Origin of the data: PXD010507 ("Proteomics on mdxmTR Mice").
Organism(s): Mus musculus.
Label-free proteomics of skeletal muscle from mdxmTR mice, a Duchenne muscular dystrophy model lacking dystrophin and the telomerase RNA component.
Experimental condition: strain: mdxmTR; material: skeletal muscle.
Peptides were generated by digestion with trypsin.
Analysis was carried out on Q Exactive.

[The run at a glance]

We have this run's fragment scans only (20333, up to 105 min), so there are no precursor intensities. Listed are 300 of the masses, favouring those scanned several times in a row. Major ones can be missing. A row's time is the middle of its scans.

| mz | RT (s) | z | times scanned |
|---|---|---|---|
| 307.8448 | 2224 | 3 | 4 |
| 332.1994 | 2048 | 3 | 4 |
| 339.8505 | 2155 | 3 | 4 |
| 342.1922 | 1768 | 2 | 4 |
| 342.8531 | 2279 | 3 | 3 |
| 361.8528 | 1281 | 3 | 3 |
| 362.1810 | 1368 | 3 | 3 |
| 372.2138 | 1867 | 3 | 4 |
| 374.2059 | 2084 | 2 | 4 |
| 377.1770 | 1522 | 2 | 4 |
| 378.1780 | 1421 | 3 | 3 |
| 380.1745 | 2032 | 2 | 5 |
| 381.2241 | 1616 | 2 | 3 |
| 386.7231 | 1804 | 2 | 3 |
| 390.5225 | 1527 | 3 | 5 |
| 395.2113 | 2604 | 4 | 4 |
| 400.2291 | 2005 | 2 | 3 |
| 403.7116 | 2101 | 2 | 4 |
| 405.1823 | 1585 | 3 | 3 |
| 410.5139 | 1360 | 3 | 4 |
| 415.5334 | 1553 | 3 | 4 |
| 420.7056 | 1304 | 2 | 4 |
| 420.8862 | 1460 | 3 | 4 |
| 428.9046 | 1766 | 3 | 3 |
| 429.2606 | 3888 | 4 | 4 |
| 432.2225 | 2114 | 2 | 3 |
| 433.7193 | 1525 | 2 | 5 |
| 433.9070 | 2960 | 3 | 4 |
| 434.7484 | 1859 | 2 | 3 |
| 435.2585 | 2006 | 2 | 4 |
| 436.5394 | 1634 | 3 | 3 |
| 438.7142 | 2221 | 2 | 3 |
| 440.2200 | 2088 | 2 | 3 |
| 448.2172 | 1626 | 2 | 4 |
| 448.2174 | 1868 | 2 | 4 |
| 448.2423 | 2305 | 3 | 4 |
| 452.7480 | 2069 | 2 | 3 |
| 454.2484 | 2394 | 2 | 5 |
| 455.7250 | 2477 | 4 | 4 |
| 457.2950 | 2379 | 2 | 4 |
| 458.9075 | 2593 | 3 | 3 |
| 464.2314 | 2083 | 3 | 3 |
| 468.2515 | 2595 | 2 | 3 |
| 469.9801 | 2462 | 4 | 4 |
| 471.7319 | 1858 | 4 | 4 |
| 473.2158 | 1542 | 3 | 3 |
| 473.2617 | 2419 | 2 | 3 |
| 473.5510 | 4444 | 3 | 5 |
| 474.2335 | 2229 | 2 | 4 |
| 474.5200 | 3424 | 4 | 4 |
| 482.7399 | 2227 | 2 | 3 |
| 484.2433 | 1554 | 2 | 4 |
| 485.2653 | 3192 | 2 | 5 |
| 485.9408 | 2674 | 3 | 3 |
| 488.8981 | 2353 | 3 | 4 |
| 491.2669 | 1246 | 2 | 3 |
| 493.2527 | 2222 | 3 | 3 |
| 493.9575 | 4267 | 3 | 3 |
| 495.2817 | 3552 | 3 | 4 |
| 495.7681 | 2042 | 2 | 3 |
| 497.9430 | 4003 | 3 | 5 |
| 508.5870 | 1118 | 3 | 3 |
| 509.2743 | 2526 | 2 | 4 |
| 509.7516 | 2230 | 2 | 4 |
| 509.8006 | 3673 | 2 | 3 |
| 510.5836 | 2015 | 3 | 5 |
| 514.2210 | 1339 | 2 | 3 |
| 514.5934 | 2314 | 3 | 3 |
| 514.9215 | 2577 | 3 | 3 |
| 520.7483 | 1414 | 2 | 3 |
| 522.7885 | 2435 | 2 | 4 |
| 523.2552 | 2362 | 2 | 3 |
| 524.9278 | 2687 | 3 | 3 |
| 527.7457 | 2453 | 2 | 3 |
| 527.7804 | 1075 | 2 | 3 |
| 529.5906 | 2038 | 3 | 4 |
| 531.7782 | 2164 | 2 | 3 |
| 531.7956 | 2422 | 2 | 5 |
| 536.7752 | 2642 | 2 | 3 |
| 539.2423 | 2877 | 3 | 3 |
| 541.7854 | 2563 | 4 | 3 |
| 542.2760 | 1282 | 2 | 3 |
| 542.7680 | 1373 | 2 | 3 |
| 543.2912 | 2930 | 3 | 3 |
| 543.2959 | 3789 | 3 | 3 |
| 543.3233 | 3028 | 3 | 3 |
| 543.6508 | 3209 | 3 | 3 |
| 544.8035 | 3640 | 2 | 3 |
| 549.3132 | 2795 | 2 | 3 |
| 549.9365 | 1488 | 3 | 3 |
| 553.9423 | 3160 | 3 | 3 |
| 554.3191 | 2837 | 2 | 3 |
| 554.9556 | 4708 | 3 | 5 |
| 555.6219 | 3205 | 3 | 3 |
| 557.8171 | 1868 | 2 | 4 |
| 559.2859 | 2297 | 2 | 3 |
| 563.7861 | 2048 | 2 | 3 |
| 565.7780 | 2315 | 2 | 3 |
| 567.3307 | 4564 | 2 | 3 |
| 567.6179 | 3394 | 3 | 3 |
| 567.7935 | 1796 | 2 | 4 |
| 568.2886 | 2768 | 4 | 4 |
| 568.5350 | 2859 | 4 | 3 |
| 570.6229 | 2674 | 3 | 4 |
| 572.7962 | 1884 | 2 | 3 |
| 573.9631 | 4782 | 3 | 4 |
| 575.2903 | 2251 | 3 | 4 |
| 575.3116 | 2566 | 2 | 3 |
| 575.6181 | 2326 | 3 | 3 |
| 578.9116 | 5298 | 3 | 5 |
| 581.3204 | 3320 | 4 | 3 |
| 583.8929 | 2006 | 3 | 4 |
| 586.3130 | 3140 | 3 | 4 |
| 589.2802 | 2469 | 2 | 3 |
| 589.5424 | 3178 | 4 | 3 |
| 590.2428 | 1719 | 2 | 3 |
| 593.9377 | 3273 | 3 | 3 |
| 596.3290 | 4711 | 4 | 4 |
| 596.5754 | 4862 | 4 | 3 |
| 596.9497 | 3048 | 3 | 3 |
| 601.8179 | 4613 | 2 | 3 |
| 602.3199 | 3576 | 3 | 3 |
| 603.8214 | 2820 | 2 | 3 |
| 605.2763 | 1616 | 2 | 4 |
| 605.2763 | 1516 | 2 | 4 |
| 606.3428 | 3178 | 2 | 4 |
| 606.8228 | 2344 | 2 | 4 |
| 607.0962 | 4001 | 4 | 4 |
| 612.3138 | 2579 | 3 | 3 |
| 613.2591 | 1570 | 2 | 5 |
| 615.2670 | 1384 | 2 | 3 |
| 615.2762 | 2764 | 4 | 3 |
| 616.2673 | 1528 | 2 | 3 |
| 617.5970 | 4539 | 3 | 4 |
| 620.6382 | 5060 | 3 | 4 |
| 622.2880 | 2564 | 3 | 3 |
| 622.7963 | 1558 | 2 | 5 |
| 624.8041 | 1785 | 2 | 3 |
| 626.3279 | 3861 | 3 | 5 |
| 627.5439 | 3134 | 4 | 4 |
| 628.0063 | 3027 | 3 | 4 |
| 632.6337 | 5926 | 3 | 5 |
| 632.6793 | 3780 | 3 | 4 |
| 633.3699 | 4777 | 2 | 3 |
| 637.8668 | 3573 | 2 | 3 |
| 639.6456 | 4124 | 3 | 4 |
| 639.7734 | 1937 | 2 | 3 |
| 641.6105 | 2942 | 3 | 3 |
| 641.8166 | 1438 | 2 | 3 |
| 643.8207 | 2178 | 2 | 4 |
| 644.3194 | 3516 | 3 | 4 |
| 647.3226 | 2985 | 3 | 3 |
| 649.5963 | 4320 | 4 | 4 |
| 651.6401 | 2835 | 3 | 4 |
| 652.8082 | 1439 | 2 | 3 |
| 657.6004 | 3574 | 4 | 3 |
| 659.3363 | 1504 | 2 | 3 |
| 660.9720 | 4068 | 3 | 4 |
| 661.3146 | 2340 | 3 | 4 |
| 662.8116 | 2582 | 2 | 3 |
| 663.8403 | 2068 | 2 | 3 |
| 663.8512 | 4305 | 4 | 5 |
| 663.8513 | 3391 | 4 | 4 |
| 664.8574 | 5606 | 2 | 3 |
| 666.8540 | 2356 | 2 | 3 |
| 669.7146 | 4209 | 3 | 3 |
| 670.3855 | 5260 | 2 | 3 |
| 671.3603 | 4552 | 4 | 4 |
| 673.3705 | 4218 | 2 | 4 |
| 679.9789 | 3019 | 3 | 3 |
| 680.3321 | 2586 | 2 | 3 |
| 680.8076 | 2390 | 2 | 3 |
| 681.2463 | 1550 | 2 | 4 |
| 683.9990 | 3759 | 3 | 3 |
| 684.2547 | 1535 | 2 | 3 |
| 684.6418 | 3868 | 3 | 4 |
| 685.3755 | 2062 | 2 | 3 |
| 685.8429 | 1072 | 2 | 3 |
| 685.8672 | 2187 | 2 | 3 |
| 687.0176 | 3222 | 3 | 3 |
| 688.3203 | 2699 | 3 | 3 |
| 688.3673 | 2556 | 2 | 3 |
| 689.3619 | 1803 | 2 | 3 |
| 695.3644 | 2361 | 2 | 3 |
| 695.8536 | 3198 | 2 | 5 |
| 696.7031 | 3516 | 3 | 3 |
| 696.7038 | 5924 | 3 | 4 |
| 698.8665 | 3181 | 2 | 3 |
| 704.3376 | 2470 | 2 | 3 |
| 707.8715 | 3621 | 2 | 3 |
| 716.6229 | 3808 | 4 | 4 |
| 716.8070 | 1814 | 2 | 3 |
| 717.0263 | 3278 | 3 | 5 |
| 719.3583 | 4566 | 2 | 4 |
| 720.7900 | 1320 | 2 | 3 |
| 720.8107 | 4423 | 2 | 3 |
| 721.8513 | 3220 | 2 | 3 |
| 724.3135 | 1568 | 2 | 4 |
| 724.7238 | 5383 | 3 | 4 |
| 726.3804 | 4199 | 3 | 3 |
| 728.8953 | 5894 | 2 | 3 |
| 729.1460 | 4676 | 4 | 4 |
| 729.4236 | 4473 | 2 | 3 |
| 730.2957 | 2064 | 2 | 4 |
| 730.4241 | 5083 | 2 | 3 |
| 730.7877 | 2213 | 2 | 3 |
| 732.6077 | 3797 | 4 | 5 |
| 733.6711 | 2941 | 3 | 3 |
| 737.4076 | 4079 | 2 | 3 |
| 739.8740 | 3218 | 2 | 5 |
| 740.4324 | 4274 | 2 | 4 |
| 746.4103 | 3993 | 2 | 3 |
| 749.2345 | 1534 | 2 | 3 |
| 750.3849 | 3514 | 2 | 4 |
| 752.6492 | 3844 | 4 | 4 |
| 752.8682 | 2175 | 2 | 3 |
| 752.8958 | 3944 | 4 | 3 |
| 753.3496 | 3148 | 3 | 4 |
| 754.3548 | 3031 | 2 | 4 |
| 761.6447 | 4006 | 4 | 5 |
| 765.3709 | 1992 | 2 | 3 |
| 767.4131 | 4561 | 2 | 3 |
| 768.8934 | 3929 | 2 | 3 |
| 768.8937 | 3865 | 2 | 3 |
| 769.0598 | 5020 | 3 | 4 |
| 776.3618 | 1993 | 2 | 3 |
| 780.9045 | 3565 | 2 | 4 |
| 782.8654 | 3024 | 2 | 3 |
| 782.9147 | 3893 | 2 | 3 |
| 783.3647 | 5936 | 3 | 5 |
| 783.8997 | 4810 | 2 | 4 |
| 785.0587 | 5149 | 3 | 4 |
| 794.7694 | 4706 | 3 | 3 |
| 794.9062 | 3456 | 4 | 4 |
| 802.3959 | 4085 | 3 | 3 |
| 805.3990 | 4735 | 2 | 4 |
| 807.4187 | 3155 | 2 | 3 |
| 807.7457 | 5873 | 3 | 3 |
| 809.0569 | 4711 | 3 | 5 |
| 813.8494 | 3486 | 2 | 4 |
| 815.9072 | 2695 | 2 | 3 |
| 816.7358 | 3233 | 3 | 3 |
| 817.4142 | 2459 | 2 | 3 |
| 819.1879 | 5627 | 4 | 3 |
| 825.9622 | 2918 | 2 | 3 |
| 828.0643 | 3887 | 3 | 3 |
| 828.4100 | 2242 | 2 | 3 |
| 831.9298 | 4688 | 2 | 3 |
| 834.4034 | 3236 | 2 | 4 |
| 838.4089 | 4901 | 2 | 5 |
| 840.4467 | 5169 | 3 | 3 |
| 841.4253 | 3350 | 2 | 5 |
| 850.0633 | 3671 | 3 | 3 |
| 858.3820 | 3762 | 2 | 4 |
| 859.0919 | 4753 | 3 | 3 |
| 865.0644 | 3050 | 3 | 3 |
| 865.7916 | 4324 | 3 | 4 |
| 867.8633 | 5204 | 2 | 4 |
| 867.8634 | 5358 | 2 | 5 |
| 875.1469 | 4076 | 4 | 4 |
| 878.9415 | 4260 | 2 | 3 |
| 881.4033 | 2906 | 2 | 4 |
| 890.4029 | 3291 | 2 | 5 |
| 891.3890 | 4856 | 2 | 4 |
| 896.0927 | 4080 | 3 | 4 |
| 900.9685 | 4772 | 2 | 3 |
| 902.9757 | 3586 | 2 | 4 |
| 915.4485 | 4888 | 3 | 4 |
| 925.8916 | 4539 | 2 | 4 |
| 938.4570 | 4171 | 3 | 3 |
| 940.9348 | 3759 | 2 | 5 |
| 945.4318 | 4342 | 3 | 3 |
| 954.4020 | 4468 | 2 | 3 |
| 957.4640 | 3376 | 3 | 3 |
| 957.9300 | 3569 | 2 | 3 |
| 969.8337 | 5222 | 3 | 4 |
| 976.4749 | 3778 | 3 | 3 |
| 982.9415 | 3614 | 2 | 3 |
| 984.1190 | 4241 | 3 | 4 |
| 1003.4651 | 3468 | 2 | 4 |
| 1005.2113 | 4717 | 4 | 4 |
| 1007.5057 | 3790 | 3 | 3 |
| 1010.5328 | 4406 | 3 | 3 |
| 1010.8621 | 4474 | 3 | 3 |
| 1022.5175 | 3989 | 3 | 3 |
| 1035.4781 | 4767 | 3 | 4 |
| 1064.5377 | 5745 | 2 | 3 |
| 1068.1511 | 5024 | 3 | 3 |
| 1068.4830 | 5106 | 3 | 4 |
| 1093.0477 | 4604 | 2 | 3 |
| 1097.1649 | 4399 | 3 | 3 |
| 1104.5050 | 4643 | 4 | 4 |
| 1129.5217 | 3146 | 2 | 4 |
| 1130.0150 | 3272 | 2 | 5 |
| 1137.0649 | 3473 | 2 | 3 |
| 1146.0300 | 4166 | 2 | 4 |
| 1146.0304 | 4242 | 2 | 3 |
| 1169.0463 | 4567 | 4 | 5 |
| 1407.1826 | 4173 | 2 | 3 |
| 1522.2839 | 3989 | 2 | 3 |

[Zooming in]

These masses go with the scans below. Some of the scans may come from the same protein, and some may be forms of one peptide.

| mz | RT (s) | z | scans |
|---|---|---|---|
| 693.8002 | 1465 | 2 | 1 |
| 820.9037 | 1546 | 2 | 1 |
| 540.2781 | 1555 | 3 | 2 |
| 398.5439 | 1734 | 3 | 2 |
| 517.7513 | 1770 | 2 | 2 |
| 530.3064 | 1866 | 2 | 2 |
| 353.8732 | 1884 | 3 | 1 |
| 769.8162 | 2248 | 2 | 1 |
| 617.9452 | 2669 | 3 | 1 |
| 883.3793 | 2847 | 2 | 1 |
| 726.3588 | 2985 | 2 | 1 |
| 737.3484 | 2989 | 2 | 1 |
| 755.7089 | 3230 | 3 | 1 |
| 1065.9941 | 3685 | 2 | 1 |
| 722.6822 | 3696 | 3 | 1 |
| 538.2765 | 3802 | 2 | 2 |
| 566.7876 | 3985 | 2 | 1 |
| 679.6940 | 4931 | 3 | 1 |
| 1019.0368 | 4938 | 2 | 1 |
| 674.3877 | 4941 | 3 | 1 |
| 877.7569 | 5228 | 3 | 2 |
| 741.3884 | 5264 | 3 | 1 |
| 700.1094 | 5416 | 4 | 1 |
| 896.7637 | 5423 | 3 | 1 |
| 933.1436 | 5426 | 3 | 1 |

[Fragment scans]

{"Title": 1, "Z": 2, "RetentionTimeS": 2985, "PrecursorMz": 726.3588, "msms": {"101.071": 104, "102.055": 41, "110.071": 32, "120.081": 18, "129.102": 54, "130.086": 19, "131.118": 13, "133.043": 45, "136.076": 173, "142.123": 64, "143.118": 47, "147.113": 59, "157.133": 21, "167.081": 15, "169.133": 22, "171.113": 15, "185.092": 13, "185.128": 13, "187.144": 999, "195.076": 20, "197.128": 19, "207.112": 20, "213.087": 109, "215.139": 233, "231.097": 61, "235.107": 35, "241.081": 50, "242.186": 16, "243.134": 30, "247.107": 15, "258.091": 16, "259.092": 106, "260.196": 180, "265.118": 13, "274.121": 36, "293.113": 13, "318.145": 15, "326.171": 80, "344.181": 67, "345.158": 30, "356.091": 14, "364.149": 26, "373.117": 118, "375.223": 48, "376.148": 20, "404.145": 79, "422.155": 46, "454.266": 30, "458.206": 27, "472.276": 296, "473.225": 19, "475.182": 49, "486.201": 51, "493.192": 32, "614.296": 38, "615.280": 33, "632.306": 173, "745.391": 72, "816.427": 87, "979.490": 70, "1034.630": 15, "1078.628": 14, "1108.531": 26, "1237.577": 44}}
Ranking:
1. TIEEYAIC[Carbamidomethyl]PDLK, probability 99%
Peaks accounted for:
147.11 → y1
260.20 → y2
375.22 → y3
472.28 → y4
632.31 → y5
745.39 → y6
816.43 → y7
979.49 → y8
1108.53 → y9
1237.58 → y10
215.14 → b2
344.18 → b3
473.23 → b4
129.10 → y1-H2O
130.09 → y1-NH3
242.19 → y2-H2O
454.27 → y4-H2O
614.30 → y5-H2O
615.28 → y5-NH3
197.13 → b2-H2O
326.17 → b3-H2O
187.14 → a2
157.13 → int AI-CO
185.09 → int PD-CO
185.13 → int AI
207.11 → int YA-CO
213.09 → int PD
231.10 → int EE-CO
235.11 → int YA
241.08 → int EE-H2O
243.13 → int IE
258.09 → int C[Carbamidomethyl]P
259.09 → int EE
265.12 → int EY-CO
274.12 → int IC[Carbamidomethyl]
293.11 → int EY
345.16 → int AIC[Carbamidomethyl]
364.15 → int EYA
373.12 → int C[Carbamidomethyl]PD
404.15 → int EEY-H2O
422.16 → int EEY
486.20 → int IC[Carbamidomethyl]PD
493.19 → int EEYA
102.06 → E immonium
133.04 → C(cam) immonium
136.08 → Y immonium

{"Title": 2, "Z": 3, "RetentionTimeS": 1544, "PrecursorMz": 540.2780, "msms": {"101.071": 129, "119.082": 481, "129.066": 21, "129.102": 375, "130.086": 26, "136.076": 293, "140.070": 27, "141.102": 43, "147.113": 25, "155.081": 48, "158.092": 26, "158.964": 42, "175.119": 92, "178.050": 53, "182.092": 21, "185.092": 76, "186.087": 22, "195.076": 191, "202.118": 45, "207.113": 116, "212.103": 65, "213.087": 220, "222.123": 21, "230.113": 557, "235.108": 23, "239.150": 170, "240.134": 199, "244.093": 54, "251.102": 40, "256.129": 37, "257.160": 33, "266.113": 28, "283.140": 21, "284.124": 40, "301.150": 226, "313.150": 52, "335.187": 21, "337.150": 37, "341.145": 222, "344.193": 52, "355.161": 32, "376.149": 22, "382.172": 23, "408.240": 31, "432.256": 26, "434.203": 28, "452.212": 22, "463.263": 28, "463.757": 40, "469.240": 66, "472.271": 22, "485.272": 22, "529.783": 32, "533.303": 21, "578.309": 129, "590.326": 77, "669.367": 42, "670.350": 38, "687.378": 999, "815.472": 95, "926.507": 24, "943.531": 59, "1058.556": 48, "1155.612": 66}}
Ranking:
1. TQAYPDQKPGTSGLR, probability 99%
Peaks accounted for:
175.12 → y1
432.26 → y4
533.30 → y5
590.33 → y6
687.38 → y7
344.19 → y7²⁺
815.47 → y8
408.24 → y8²⁺
943.53 → y9
472.27 → y9²⁺
1058.56 → y10
529.78 → y10²⁺
1155.61 → y11
578.31 → y11²⁺
230.11 → b2
301.15 → b3
158.09 → y1-NH3
669.37 → y7-H2O
670.35 → y7-NH3
335.19 → y7-H2O²⁺
926.51 → y9-NH3
463.26 → y9-H2O²⁺
463.76 → y9-NH3²⁺
212.10 → b2-H2O
213.09 → b2-NH3
283.14 → b3-H2O
284.12 → b3-NH3
202.12 → a2
155.08 → int PG
207.11 → int AY-CO
235.11 → int AY
244.09 → int DQ
256.13 → int PGT
257.16 → int QK
341.15 → int PDQ
376.15 → int YPD
469.24 → int PDQK
101.07 → Q immonium
136.08 → Y immonium

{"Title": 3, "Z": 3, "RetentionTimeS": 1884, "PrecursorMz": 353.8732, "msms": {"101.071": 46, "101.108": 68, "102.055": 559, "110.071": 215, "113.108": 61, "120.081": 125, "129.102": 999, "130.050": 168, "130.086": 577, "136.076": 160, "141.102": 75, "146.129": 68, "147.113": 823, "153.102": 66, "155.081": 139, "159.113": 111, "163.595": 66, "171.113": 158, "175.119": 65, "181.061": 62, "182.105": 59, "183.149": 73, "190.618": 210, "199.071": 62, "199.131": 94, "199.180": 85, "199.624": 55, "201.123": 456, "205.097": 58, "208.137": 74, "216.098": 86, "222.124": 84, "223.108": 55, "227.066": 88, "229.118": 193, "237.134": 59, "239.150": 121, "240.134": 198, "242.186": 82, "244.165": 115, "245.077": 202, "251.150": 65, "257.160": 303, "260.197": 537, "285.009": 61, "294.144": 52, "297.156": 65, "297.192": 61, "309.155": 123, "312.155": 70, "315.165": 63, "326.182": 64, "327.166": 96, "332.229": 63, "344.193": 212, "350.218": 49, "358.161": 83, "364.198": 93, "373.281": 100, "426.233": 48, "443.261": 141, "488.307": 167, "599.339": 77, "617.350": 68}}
Ranking:
1. KQSVEDILK, probability 99%
Peaks accounted for:
147.11 → y1
260.20 → y2
373.28 → y3
488.31 → y4
617.35 → y5
257.16 → b2
344.19 → b3
443.26 → b4
129.10 → y1-H2O
130.09 → y1-NH3
242.19 → y2-H2O
599.34 → y5-H2O
239.15 → b2-H2O
240.13 → b2-NH3
120.08 → b2-H2O²⁺
326.18 → b3-H2O
327.17 → b3-NH3
163.60 → b3-H2O²⁺
426.23 → b4-NH3
101.11 → a1
297.16 → int QSV-H2O
315.17 → int QSV
358.16 → int EDI
101.07 → Q immonium
102.06 → E immonium

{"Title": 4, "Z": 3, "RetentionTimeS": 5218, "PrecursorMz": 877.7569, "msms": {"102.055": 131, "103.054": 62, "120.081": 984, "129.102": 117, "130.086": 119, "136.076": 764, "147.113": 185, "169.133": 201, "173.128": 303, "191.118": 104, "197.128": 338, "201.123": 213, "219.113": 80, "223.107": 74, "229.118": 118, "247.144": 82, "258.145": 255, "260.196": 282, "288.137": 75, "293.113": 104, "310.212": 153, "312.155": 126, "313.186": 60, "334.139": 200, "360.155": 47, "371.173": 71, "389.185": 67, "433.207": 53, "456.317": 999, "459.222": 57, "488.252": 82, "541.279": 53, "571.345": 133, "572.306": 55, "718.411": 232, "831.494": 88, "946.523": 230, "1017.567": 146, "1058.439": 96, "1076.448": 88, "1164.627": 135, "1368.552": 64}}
Ranking:
1. TVGMVAGDEESYEVFADLFDPVIK, probability 99%
Peaks accounted for:
147.11 → y1
260.20 → y2
456.32 → y4
571.35 → y5
718.41 → y6
831.49 → y7
946.52 → y8
1017.57 → y9
1164.63 → y10
201.12 → b2
258.15 → b3
389.19 → b4
488.25 → b5
1076.45 → b11
1368.55 → b13
129.10 → y1-H2O
130.09 → y1-NH3
371.17 → b4-H2O
541.28 → b6-H2O
1058.44 → b11-H2O
173.13 → a2
169.13 → int PV-CO
191.12 → int FA-CO
197.13 → int PV
219.11 → int FA
229.12 → int EV
247.14 → int VF
288.14 → int VGM
293.11 → int YE
310.21 → int PVI
312.16 → int DPV
334.14 → int FAD
360.16 → int FDP
433.21 → int VFAD
459.22 → int FDPV
102.06 → E immonium
120.08 → F immonium
136.08 → Y immonium

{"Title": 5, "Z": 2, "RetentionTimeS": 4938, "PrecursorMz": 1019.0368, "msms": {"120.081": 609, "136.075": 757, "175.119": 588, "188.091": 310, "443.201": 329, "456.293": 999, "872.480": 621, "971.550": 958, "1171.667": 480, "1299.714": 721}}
Ranking:
1. YAENFIQSIVSTVEPALR, probability 90%
Peaks accounted for:
175.12 → y1
456.29 → y4
872.48 → y8
971.55 → y9
1171.67 → y11
1299.71 → y12
120.08 → F immonium
136.08 → Y immonium

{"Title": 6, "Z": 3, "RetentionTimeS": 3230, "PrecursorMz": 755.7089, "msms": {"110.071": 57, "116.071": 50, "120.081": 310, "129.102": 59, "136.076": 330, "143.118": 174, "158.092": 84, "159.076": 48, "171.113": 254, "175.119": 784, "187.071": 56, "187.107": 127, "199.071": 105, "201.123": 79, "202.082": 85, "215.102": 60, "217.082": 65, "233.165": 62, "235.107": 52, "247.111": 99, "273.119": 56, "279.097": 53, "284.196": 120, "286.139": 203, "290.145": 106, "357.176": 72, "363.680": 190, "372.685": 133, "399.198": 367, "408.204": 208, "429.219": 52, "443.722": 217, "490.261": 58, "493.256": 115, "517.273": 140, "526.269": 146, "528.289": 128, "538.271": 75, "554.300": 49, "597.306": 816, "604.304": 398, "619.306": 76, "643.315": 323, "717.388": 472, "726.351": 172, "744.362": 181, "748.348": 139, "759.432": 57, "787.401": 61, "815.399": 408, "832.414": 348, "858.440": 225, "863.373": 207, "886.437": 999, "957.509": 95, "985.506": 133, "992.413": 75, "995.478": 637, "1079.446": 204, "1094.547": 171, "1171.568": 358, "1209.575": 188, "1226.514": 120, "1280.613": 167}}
Ranking:
1. RGTGGVDTAAVADVYDISNIDR, probability 99%
Peaks accounted for:
175.12 → y1
290.15 → y2
517.27 → y4
604.30 → y5
717.39 → y6
832.41 → y7
995.48 → y8
1094.55 → y9
1209.58 → y10
1280.61 → y11
158.09 → b3²⁺
429.22 → b5
528.29 → b6
643.32 → b7
744.36 → b8
372.69 → b8²⁺
815.40 → b9
408.20 → b9²⁺
886.44 → b10
443.72 → b10²⁺
985.51 → b11
493.26 → b11²⁺
1171.57 → b13
273.12 → y2-NH3
726.35 → b8-H2O
363.68 → b8-H2O²⁺
399.20 → b9-H2O²⁺
787.40 → a9
858.44 → a10
957.51 → a11
143.12 → int AV-CO
159.08 → int GT
171.11 → int AV
187.07 → int AD
187.11 → int VD-CO
199.07 → int DT-H2O
201.12 → int IS
202.08 → int SN
215.10 → int VD
217.08 → int DT
279.10 → int YD
286.14 → int VAD
357.18 → int AVAD
136.08 → Y immonium

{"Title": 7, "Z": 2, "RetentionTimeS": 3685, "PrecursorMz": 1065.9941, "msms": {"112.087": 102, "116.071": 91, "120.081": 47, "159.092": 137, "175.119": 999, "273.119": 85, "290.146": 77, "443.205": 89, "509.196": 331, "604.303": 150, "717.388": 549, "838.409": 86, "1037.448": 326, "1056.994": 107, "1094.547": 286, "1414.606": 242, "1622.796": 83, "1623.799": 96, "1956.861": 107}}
Ranking:
1. GTGGVDTAAVADVYDISNIDR and a sodium ion in place of a proton (+21.982 Da), position not fixed by the fragments, probability 40%
Peaks accounted for:
175.12 → y1
290.15 → y2
604.30 → y5
717.39 → y6
1094.55 → y9
1622.80 → y15
273.12 → b4
509.20 → b6
1037.45 → b12
1414.61 → b15
1956.86 → b20
1056.99 → precursor-H2O²⁺
112.09 → R-NH3 immonium
1623.80 → y15 M+1

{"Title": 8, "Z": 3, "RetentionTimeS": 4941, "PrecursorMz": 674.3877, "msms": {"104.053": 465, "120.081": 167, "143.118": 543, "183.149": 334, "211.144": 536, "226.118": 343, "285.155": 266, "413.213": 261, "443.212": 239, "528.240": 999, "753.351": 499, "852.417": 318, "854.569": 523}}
Ranking:
1. [Carbamidomethyl]-INQDPQVMLAPLISIALK, probability 40%
Peaks accounted for:
854.57 → y8
285.16 → b2
413.21 → b3
528.24 → b4
753.35 → b6
852.42 → b7
143.12 → a1
183.15 → int PL-CO
211.14 → int PL
226.12 → int PQ
104.05 → M immonium

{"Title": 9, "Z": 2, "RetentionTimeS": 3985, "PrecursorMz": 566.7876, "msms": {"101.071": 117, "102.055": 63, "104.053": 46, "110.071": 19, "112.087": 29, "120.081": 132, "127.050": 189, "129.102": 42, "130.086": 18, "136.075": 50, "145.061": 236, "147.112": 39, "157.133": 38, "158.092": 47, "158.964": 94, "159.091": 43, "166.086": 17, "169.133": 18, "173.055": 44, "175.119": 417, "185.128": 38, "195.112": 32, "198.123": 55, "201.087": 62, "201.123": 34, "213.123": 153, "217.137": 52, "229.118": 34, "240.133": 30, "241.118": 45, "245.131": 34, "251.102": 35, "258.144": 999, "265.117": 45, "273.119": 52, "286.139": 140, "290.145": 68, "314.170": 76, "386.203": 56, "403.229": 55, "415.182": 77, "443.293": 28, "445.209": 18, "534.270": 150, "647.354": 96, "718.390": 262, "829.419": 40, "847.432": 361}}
Ranking:
1. [Carbamidomethyl]-DLEALMLDR, probability 85%
Peaks accounted for:
175.12 → y1
290.15 → y2
403.23 → y3
534.27 → y4
647.35 → y5
718.39 → y6
847.43 → y7
173.06 → b1
286.14 → b2
415.18 → b3
158.09 → y1-NH3
273.12 → y2-NH3
386.20 → y3-NH3
829.42 → y7-H2O
145.06 → a1
258.14 → a2
157.13 → int AL-CO
185.13 → int AL
201.09 → int EA
201.12 → int LD-CO
217.14 → int LM-CO
229.12 → int LD
245.13 → int LM
314.17 → int LEA
445.21 → int EALM
102.06 → E immonium
104.05 → M immonium
112.09 → R-NH3 immonium

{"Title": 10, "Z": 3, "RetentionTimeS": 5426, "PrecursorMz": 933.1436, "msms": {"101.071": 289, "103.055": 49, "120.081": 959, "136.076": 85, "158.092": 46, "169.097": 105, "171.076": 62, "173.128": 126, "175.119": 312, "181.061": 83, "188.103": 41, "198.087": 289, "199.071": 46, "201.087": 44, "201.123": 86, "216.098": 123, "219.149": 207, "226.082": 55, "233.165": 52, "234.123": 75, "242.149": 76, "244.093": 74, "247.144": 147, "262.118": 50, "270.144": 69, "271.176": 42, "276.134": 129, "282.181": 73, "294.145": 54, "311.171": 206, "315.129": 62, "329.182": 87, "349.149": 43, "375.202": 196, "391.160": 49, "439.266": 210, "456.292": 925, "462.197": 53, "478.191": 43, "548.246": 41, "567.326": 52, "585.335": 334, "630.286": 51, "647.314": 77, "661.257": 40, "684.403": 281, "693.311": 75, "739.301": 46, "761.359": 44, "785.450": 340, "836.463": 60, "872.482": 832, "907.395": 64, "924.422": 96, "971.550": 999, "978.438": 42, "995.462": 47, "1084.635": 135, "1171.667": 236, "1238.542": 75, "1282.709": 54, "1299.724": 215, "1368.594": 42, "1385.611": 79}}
Compared with scan 5, the neutral mass is about 760.35 Da heavier. Shared peaks include that scan's y1, y4, y8, y9, y11 and y12.
Ranking:
1. VFQSNANYAENFIQSIVSTVEPALR, probability 99%
Peaks accounted for:
175.12 → y1
456.29 → y4
585.34 → y5
684.40 → y6
785.45 → y7
872.48 → y8
971.55 → y9
1084.64 → y10
1171.67 → y11
1299.72 → y12
247.14 → b2
375.20 → b3
647.31 → b6
761.36 → b7
924.42 → b8
995.46 → b9
1238.54 → b11
1385.61 → b12
158.09 → y1-NH3
271.18 → y2-NH3
439.27 → y4-NH3
567.33 → y5-H2O
1282.71 → y12-NH3
630.29 → b6-NH3
907.40 → b8-NH3
978.44 → b9-NH3
1368.59 → b12-NH3
219.15 → a2
169.10 → int PA
173.13 → int SI-CO
188.10 → int QS-CO
198.09 → int QS-H2O
201.09 → int AE
201.12 → int SI
216.10 → int QS
226.08 → int EN-H2O
234.12 → int NF-CO
242.15 → int IQ
244.09 → int EN
262.12 → int NF
276.13 → int FQ
282.18 → int PAL
311.17 → int IQS-H2O
315.13 → int AEN
329.18 → int IQS
349.15 → int ANY
391.16 → int ENF
462.20 → int AENF
478.19 → int NYAE
101.07 → Q immonium
120.08 → F immonium
136.08 → Y immonium

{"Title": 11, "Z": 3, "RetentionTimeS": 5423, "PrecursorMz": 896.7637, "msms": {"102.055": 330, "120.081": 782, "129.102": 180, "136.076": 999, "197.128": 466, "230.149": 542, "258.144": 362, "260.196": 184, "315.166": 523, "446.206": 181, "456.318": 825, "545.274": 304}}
Ranking:
1. [Carbamidomethyl]-TVGMVAGDEESYEVFADLFDPVIK, probability 40%
Peaks accounted for:
260.20 → y2
456.32 → y4
258.14 → b2
315.17 → b3
446.21 → b4
545.27 → b5
129.10 → y1-H2O
230.15 → a2
197.13 → int PV
102.06 → E immonium
120.08 → F immonium
136.08 → Y immonium

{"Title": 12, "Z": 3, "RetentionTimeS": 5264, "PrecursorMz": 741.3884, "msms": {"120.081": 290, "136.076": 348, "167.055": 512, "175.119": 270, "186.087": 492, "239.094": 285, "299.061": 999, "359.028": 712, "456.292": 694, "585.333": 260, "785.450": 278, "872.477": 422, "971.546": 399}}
Against scan 5, the neutral mass is about 185.08 Da heavier. The peaks in common include scan 5's y1, y4, y8 and y9.
Ranking:
1. ANYAENFIQSIVSTVEPALR, probability 90%
Peaks accounted for:
175.12 → y1
456.29 → y4
585.33 → y5
785.45 → y7
872.48 → y8
971.55 → y9
186.09 → b2
120.08 → F immonium
136.08 → Y immonium

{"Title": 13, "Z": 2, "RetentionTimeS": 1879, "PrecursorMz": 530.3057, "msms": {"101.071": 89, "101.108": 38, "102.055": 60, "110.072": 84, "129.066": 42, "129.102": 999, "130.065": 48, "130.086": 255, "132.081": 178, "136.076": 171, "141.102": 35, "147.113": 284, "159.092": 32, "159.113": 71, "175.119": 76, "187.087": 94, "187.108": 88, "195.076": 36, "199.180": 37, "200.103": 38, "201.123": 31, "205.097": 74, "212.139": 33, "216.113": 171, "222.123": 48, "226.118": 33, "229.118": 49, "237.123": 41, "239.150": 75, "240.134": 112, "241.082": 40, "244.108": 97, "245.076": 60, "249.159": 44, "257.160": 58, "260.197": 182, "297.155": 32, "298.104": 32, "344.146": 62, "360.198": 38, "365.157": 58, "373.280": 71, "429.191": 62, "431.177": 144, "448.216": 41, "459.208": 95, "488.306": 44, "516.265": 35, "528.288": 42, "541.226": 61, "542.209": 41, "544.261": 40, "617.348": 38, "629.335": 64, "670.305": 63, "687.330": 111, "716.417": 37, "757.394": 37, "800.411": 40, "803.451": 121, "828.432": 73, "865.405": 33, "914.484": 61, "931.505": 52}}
The same neutral mass as scan 3, at another charge and at about the same time. Shared peaks include scan 3's b2, y1, y2, y3, y4 and y5.
Ranking:
1. KQSVEDILK, probability 99%
Peaks accounted for:
147.11 → y1
260.20 → y2
373.28 → y3
488.31 → y4
617.35 → y5
716.42 → y6
803.45 → y7
931.51 → y8
257.16 → b2
687.33 → b6
800.41 → b7
129.10 → y1-H2O
130.09 → y1-NH3
914.48 → y8-NH3
239.15 → b2-H2O
240.13 → b2-NH3
670.31 → b6-NH3
101.11 → a1
344.15 → int VED
431.18 → int SVED
101.07 → Q immonium
102.06 → E immonium

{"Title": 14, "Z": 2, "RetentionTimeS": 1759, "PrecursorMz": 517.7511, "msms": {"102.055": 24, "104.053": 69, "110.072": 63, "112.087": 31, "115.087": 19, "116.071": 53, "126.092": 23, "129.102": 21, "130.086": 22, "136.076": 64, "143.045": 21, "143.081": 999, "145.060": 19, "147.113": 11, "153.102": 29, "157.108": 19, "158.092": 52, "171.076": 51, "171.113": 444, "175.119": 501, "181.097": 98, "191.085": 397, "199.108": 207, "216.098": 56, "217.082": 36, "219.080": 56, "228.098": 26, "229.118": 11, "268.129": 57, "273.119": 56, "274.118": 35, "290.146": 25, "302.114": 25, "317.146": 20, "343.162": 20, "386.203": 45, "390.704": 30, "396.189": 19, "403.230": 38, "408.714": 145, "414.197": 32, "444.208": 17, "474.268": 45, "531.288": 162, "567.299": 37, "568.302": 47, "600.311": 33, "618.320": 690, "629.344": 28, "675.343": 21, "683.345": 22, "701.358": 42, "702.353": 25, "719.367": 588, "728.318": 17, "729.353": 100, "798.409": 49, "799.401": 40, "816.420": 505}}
Ranking:
1. SMPTSGALDR, probability 99%
Peaks accounted for:
175.12 → y1
290.15 → y2
403.23 → y3
474.27 → y4
531.29 → y5
618.32 → y6
719.37 → y7
816.42 → y8
408.71 → y8²⁺
219.08 → b2
157.11 → y1-H2O
158.09 → y1-NH3
273.12 → y2-NH3
386.20 → y3-NH3
600.31 → y6-H2O
701.36 → y7-H2O
798.41 → y8-H2O
799.40 → y8-NH3
191.09 → a2
145.06 → int SG
171.11 → int PT-CO
181.10 → int PT-H2O
199.11 → int PT
216.10 → int SGA
229.12 → int LD
317.15 → int TSGA
343.16 → int PTSG
414.20 → int PTSGA
104.05 → M immonium
112.09 → R-NH3 immonium

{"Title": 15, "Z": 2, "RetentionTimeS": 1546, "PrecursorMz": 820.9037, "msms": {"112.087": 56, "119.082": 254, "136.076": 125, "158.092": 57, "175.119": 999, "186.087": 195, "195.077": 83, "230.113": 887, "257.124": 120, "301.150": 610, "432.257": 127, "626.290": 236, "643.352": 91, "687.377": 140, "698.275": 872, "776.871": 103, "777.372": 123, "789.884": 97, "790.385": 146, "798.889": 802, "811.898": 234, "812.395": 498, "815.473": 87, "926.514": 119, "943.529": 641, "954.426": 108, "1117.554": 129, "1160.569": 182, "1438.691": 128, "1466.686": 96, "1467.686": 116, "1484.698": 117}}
Against scan 2, this peptide measures about 21.98 Da heavier. Shared peaks include scan 2's b2, b3, y1, y4, y7, y8 and y9.
Ranking:
1. TQAYPDQKPGTSGLR + a sodium ion in place of a proton (+21.982 Da) (site open), probability 90%
Peaks accounted for:
175.12 → y1
432.26 → y4
687.38 → y7
815.47 → y8
943.53 → y9
230.11 → b2
301.15 → b3
698.28 → b6
954.43 → b8
1466.69 → b14
158.09 → y1-NH3
1160.57 → y11-NH3
1438.69 → a14
811.90 → precursor-H2O²⁺
812.40 → precursor-NH3²⁺
112.09 → R-NH3 immonium
136.08 → Y immonium
1467.69 → b14 M+1

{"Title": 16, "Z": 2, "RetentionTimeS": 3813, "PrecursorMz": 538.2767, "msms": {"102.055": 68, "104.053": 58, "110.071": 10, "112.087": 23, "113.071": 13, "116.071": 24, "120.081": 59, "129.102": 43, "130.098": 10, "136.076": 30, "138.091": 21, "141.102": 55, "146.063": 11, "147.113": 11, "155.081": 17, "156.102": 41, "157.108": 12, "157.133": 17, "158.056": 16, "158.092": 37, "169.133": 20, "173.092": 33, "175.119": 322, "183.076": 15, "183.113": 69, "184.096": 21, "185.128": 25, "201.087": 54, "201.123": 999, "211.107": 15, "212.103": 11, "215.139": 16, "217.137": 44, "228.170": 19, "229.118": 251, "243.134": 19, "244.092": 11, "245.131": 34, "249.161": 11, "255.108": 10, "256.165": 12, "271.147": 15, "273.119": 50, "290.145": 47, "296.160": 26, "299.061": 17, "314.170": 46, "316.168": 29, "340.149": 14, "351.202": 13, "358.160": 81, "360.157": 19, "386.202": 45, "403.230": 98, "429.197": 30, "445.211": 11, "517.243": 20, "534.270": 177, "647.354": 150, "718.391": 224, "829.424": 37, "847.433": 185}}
Compared with scan 9, this peptide measures about 57.02 Da lighter. The peaks in common include that scan's y1, y2, y3, y4, y5, y6 and y7. Shifted by that mass: that scan's b2 to 229.12, b3 to 358.16.
Ranking:
1. DLEALMLDR, probability 99%
Peaks accounted for:
175.12 → y1
290.15 → y2
403.23 → y3
534.27 → y4
647.35 → y5
718.39 → y6
847.43 → y7
229.12 → b2
358.16 → b3
429.20 → b4
157.11 → y1-H2O
158.09 → y1-NH3
273.12 → y2-NH3
386.20 → y3-NH3
517.24 → y4-NH3
829.42 → y7-H2O
211.11 → b2-H2O
340.15 → b3-H2O
201.12 → a2
157.13 → int AL-CO
173.09 → int EA-CO
183.08 → int EA-H2O
185.13 → int AL
201.09 → int EA
215.14 → int LE-CO
217.14 → int LM-CO
243.13 → int LE
245.13 → int LM
296.16 → int LEA-H2O
314.17 → int LEA
316.17 → int ALM
360.16 → int MLD
445.21 → int EALM
102.06 → E immonium
104.05 → M immonium
112.09 → R-NH3 immonium

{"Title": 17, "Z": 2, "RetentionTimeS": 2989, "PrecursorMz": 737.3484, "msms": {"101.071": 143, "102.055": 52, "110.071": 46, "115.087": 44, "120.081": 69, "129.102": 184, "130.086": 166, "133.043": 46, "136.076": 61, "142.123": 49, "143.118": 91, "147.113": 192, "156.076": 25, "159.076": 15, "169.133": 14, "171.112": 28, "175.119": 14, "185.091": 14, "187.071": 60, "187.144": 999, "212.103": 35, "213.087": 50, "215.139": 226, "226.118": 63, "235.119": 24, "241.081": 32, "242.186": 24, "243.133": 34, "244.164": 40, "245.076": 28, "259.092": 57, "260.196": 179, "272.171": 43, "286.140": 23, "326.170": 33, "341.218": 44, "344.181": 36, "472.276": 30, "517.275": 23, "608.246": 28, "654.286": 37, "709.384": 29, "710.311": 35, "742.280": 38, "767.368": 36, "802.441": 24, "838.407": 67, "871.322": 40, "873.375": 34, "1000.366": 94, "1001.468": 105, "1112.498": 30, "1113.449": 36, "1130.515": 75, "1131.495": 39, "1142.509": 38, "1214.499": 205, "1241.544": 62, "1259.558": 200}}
Relative to scan 1, this peptide measures about 21.98 Da heavier. The peaks in common include scan 1's b2, b3, y1 and y2. Shifted by that mass: that scan's y5 to 654.29, y6 to 767.37, y7 to 838.41, y8 to 1001.47, y9 to 1130.52.
Ranking:
1. TIEEYAIC[Carbamidomethyl]PDLK with a sodium ion in place of a proton (+21.982 Da); the site is not settled, probability 90%
Peaks accounted for:
147.11 → y1
260.20 → y2
654.29 → y5
767.37 → y6
838.41 → y7
1001.47 → y8
1130.52 → y9
1259.56 → y10
215.14 → b2
344.18 → b3
1214.50 → b10
129.10 → y1-H2O
130.09 → y1-NH3
242.19 → y2-H2O
1112.50 → y9-H2O
1241.54 → y10-H2O
326.17 → b3-H2O
187.14 → a2
241.08 → int EE-H2O
243.13 → int IE
259.09 → int EE
102.06 → E immonium
133.04 → C(cam) immonium
136.08 → Y immonium

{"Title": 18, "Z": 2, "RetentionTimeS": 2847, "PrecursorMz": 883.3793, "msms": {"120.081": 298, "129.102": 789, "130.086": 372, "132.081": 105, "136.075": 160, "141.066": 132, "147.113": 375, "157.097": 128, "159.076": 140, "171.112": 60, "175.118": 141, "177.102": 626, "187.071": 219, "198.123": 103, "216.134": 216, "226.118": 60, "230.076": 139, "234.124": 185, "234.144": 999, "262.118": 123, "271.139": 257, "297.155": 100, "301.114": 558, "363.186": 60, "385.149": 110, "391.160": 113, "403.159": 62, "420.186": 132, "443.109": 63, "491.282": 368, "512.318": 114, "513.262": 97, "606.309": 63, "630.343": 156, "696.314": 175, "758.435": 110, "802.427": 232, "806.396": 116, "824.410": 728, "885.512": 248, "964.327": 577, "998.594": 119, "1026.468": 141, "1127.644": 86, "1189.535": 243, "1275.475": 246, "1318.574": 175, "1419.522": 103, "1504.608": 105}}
Ranking:
1. ADNFEYSDPVDGSISK, carrying a sodium ion in place of a proton (+21.982 Da) at an undetermined site, probability 90%
Peaks accounted for:
147.11 → y1
234.14 → y2
491.28 → y5
606.31 → y6
802.43 → y8
1026.47 → y10
1189.54 → y11
1318.57 → y12
187.07 → b2
301.11 → b3
964.33 → b8
1275.48 → b11
1419.52 → b13
129.10 → y1-H2O
130.09 → y1-NH3
216.13 → y2-H2O
159.08 → a2
230.08 → int DN
234.12 → int NF-CO
262.12 → int NF
391.16 → int NFE
120.08 → F immonium
136.08 → Y immonium

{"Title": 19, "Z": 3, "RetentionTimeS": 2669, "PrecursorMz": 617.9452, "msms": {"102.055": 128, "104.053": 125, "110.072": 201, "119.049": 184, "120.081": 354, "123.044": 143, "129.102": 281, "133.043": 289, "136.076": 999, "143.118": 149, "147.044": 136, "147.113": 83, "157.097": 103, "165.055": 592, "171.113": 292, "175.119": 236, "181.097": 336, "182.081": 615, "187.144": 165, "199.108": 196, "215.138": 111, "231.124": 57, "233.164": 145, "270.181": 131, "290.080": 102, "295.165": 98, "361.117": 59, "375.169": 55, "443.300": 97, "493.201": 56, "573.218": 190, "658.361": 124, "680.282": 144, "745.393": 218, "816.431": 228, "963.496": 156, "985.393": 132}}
Ranking:
1. KHNNC[Carbamidomethyl]MAEC[Carbamidomethyl]LTPTIY, probability 90%
Peaks accounted for:
182.08 → y1
295.17 → y2
985.39 → b8
493.20 → b8²⁺
573.22 → b9²⁺
680.28 → b11²⁺
361.12 → int AEC[Carbamidomethyl]
375.17 → int C[Carbamidomethyl]LT
102.06 → E immonium
104.05 → M immonium
110.07 → H immonium
133.04 → C(cam) immonium
136.08 → Y immonium

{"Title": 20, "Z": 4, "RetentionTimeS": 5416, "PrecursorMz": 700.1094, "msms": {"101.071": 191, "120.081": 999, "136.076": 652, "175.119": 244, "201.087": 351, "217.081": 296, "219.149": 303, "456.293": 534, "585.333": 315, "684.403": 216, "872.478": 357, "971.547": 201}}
The same neutral mass as scan 10, in a different charge state and at about the same time. The peaks in common include scan 10's y1, y4, y5, y6, y8 and y9.
Ranking:
1. VFQSNANYAENFIQSIVSTVEPALR, probability 90%
Peaks accounted for:
175.12 → y1
456.29 → y4
585.33 → y5
684.40 → y6
872.48 → y8
971.55 → y9
219.15 → a2
201.09 → int AE
101.07 → Q immonium
120.08 → F immonium
136.08 → Y immonium

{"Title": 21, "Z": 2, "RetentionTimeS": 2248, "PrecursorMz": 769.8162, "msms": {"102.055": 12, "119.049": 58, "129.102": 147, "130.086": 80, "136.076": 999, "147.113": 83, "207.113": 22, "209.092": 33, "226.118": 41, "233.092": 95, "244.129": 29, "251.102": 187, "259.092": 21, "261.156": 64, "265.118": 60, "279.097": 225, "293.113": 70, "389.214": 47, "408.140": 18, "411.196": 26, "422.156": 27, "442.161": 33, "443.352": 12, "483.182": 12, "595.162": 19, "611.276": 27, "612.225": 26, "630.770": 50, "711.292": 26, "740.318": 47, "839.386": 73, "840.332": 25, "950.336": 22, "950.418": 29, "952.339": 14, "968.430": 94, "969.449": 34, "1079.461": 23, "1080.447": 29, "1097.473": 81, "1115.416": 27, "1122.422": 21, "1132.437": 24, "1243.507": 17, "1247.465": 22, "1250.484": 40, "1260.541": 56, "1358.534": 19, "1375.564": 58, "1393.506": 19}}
Ranking:
1. YDYEEVEAEGANK and a sodium ion in place of a proton (+21.982 Da), position not fixed by the fragments, probability 90%
Peaks accounted for:
147.11 → y1
261.16 → y2
389.21 → y4
611.28 → y6
740.32 → y7
839.39 → y8
968.43 → y9
1097.47 → y10
1260.54 → y11
630.77 → y11²⁺
1375.56 → y12
279.10 → b2
442.16 → b3
129.10 → y1-H2O
130.09 → y1-NH3
244.13 → y2-NH3
411.20 → y8-H2O²⁺
950.42 → y9-H2O
1079.46 → y10-H2O
1080.45 → y10-NH3
1243.51 → y11-NH3
1358.53 → y12-NH3
251.10 → a2
259.09 → int EE
265.12 → int YE-CO
293.11 → int YE
408.14 → int DYE
422.16 → int YEE
102.06 → E immonium
136.08 → Y immonium

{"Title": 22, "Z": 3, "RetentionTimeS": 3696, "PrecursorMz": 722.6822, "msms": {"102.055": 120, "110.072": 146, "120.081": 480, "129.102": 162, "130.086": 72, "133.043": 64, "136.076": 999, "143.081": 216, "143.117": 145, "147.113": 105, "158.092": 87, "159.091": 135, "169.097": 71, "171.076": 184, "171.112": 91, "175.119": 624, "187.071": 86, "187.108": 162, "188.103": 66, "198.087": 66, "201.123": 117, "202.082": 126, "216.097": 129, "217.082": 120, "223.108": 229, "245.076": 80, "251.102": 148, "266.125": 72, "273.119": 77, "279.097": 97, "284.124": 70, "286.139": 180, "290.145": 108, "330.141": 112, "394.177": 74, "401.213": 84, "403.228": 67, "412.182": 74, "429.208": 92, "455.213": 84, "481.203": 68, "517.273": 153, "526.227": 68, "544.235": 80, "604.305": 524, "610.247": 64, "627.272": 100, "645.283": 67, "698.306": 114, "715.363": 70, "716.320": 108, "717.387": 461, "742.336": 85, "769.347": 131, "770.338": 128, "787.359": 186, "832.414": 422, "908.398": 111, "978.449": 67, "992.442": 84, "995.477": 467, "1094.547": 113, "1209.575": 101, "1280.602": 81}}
Relative to scan 6, the neutral mass is about 99.08 Da lighter. Recurring here: that scan's y4, y5, y6, y7, y8, y9, y10 and y11. Shifted by that mass: that scan's b5 to 330.14 (b4 here), b6 to 429.21 (b5 here), b7 to 544.24 (b6 here), b8 to 645.28 (b7 here), b9 to 716.32 (b8 here).
Ranking:
1. [Carbamidomethyl]-GTGGVDTAAVADVYDISNIDR, probability 55%
Peaks accounted for:
175.12 → y1
290.15 → y2
403.23 → y3
517.27 → y4
604.31 → y5
717.39 → y6
832.41 → y7
995.48 → y8
1094.55 → y9
1209.58 → y10
1280.60 → y11
216.10 → b2
273.12 → b3
330.14 → b4
429.21 → b5
544.24 → b6
645.28 → b7
716.32 → b8
787.36 → b9
158.09 → y1-NH3
978.45 → y8-NH3
198.09 → b2-H2O
526.23 → b6-H2O
627.27 → b7-H2O
698.31 → b8-H2O
769.35 → b9-H2O
188.10 → a2
401.21 → a5
143.08 → int AA
143.12 → int AV-CO
171.11 → int AV
187.07 → int AD
201.12 → int IS
202.08 → int SN
217.08 → int DT
251.10 → int YD-CO
279.10 → int YD
286.14 → int VAD
136.08 → Y immonium

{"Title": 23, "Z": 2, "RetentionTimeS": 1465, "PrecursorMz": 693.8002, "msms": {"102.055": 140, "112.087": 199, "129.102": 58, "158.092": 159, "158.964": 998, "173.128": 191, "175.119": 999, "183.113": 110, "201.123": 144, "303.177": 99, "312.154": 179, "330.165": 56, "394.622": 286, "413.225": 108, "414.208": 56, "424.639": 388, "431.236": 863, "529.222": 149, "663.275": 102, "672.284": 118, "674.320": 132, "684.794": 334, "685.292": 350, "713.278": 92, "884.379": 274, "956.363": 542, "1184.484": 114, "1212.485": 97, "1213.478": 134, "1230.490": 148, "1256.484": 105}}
Ranking:
1. LSEMTEQDQQR with a sodium ion in place of a proton (+21.982 Da); the site is not settled, probability 90%
Peaks accounted for:
175.12 → y1
303.18 → y2
431.24 → y3
674.32 → y5
529.22 → y8²⁺
201.12 → b2
330.17 → b3
713.28 → b6
956.36 → b8
1212.49 → b10
158.09 → y1-NH3
413.23 → y3-H2O
414.21 → y3-NH3
1256.48 → y10-NH3
183.11 → b2-H2O
312.15 → b3-H2O
173.13 → a2
1184.48 → a10
684.79 → precursor-H2O²⁺
685.29 → precursor-NH3²⁺
102.06 → E immonium
112.09 → R-NH3 immonium

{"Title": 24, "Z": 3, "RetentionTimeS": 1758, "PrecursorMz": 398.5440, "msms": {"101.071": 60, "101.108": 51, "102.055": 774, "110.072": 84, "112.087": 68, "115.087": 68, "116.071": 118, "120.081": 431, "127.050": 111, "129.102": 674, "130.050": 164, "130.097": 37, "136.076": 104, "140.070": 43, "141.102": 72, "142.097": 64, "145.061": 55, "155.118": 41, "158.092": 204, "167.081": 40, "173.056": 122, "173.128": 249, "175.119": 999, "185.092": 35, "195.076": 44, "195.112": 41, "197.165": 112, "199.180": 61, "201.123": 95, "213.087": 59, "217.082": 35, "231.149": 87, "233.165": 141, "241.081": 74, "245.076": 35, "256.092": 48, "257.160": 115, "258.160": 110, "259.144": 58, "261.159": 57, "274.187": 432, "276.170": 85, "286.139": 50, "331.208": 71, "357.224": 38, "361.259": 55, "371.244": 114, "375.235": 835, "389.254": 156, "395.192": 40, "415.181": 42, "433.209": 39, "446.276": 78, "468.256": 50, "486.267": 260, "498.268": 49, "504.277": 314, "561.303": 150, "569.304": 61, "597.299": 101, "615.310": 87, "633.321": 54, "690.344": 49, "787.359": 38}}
Ranking:
1. TISKMEETVR, probability 99%
Peaks accounted for:
175.12 → y1
274.19 → y2
375.24 → y3
504.28 → y4
633.32 → y5
561.30 → b5
690.34 → b6
158.09 → y1-NH3
257.16 → y2-NH3
357.22 → y3-H2O
486.27 → y4-H2O
615.31 → y5-H2O
101.11 → K immonium
102.06 → E immonium
112.09 → R-NH3 immonium

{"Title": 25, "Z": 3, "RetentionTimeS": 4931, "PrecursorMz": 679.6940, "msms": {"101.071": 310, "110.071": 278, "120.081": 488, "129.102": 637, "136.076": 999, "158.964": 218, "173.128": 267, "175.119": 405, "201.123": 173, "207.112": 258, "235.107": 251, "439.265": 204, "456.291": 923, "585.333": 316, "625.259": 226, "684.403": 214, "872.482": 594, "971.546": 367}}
The same neutral mass as scan 5, in a different charge state and at about the same time. Shared peaks include that scan's y1, y4, y8 and y9.
Ranking:
1. YAENFIQSIVSTVEPALR, probability 90%
Peaks accounted for:
175.12 → y1
456.29 → y4
585.33 → y5
684.40 → y6
872.48 → y8
971.55 → y9
235.11 → b2
625.26 → b5
439.27 → y4-NH3
207.11 → a2
173.13 → int SI-CO
201.12 → int SI
101.07 → Q immonium
120.08 → F immonium
136.08 → Y immonium

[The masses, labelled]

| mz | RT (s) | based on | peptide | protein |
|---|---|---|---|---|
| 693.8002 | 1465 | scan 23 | LSEMTEQDQQR with a sodium ion in place of a proton (+21.982 Da) (unlocalised) | Ckmt2 |
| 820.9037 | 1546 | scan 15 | TQAYPDQKPGTSGLR + a sodium ion in place of a proton (+21.982 Da) (site open) | Pgm1 |
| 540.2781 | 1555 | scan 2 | TQAYPDQKPGTSGLR | Pgm1 |
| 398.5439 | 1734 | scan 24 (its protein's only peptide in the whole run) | TISKMEETVR | Cfap44 (rests on one peptide) |
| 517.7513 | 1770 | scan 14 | SMPTSGALDR | Pgm1 |
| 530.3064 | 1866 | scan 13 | KQSVEDILK | Pgm1 |
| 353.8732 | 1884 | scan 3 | KQSVEDILK | Pgm1 |
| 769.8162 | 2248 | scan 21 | YDYEEVEAEGANK + a sodium ion in place of a proton (+21.982 Da) (site open) | Pgm1 |
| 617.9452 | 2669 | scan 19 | KHNNC[Carbamidomethyl]MAEC[Carbamidomethyl]LTPTIY | Ckmt2 |
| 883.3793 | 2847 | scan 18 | ADNFEYSDPVDGSISK + a sodium ion in place of a proton (+21.982 Da) (site open) | Pgm1 |
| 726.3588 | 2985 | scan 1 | TIEEYAIC[Carbamidomethyl]PDLK | Pgm1 |
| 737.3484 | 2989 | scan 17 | TIEEYAIC[Carbamidomethyl]PDLK with a sodium ion in place of a proton (+21.982 Da) (unlocalised) | Pgm1 |
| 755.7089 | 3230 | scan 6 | RGTGGVDTAAVADVYDISNIDR | Ckmt2 |
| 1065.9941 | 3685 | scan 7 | GTGGVDTAAVADVYDISNIDR with a sodium ion in place of a proton (+21.982 Da); the site is not settled (only a guess) | Ckmt2, if the peptide is right |
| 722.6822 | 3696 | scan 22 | [Carbamidomethyl]-GTGGVDTAAVADVYDISNIDR (uncertain) | Ckmt2, if the peptide is right |
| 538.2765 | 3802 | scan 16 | DLEALMLDR | Pgm1 |
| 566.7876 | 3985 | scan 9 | [Carbamidomethyl]-DLEALMLDR | Pgm1 |
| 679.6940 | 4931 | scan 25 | YAENFIQSIVSTVEPALR | Pgm1 |
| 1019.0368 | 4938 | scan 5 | YAENFIQSIVSTVEPALR | Pgm1 |
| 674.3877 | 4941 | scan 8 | [Carbamidomethyl]-INQDPQVMLAPLISIALK (only a guess) | Pgm1, if the peptide is right |
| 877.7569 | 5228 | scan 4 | TVGMVAGDEESYEVFADLFDPVIK | Ckmt2 |
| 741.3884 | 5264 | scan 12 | ANYAENFIQSIVSTVEPALR | Pgm1 |
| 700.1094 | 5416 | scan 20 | VFQSNANYAENFIQSIVSTVEPALR | Pgm1 |
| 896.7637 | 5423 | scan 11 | [Carbamidomethyl]-TVGMVAGDEESYEVFADLFDPVIK (only a guess) | Ckmt2, if the peptide is right |
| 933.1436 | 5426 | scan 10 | VFQSNANYAENFIQSIVSTVEPALR | Pgm1 |

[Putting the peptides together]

- Scans 1, 2, 3, 5, 9, 10, 12, 13, 14, 15, 16, 17, 18, 20, 21 and 25: 10 peptides of Phosphoglucomutase-1 (Pgm1, Q9D0F9). These scans cover residues 9-23, 28-52, 153-164, 334-343, 406-414, 428-440, 444-452 and 471-486 of its 562 residues. Scan 8 may belong here too.
- Scans 4, 6, 19 and 23: 4 peptides of Creatine kinase S-type, mitochondrial (Ckmt2, Q6P8J7). These scans cover residues 59-73, 105-128, 210-220 and 354-375 of its 419 residues. Scans 7, 11 and 22 may belong here too.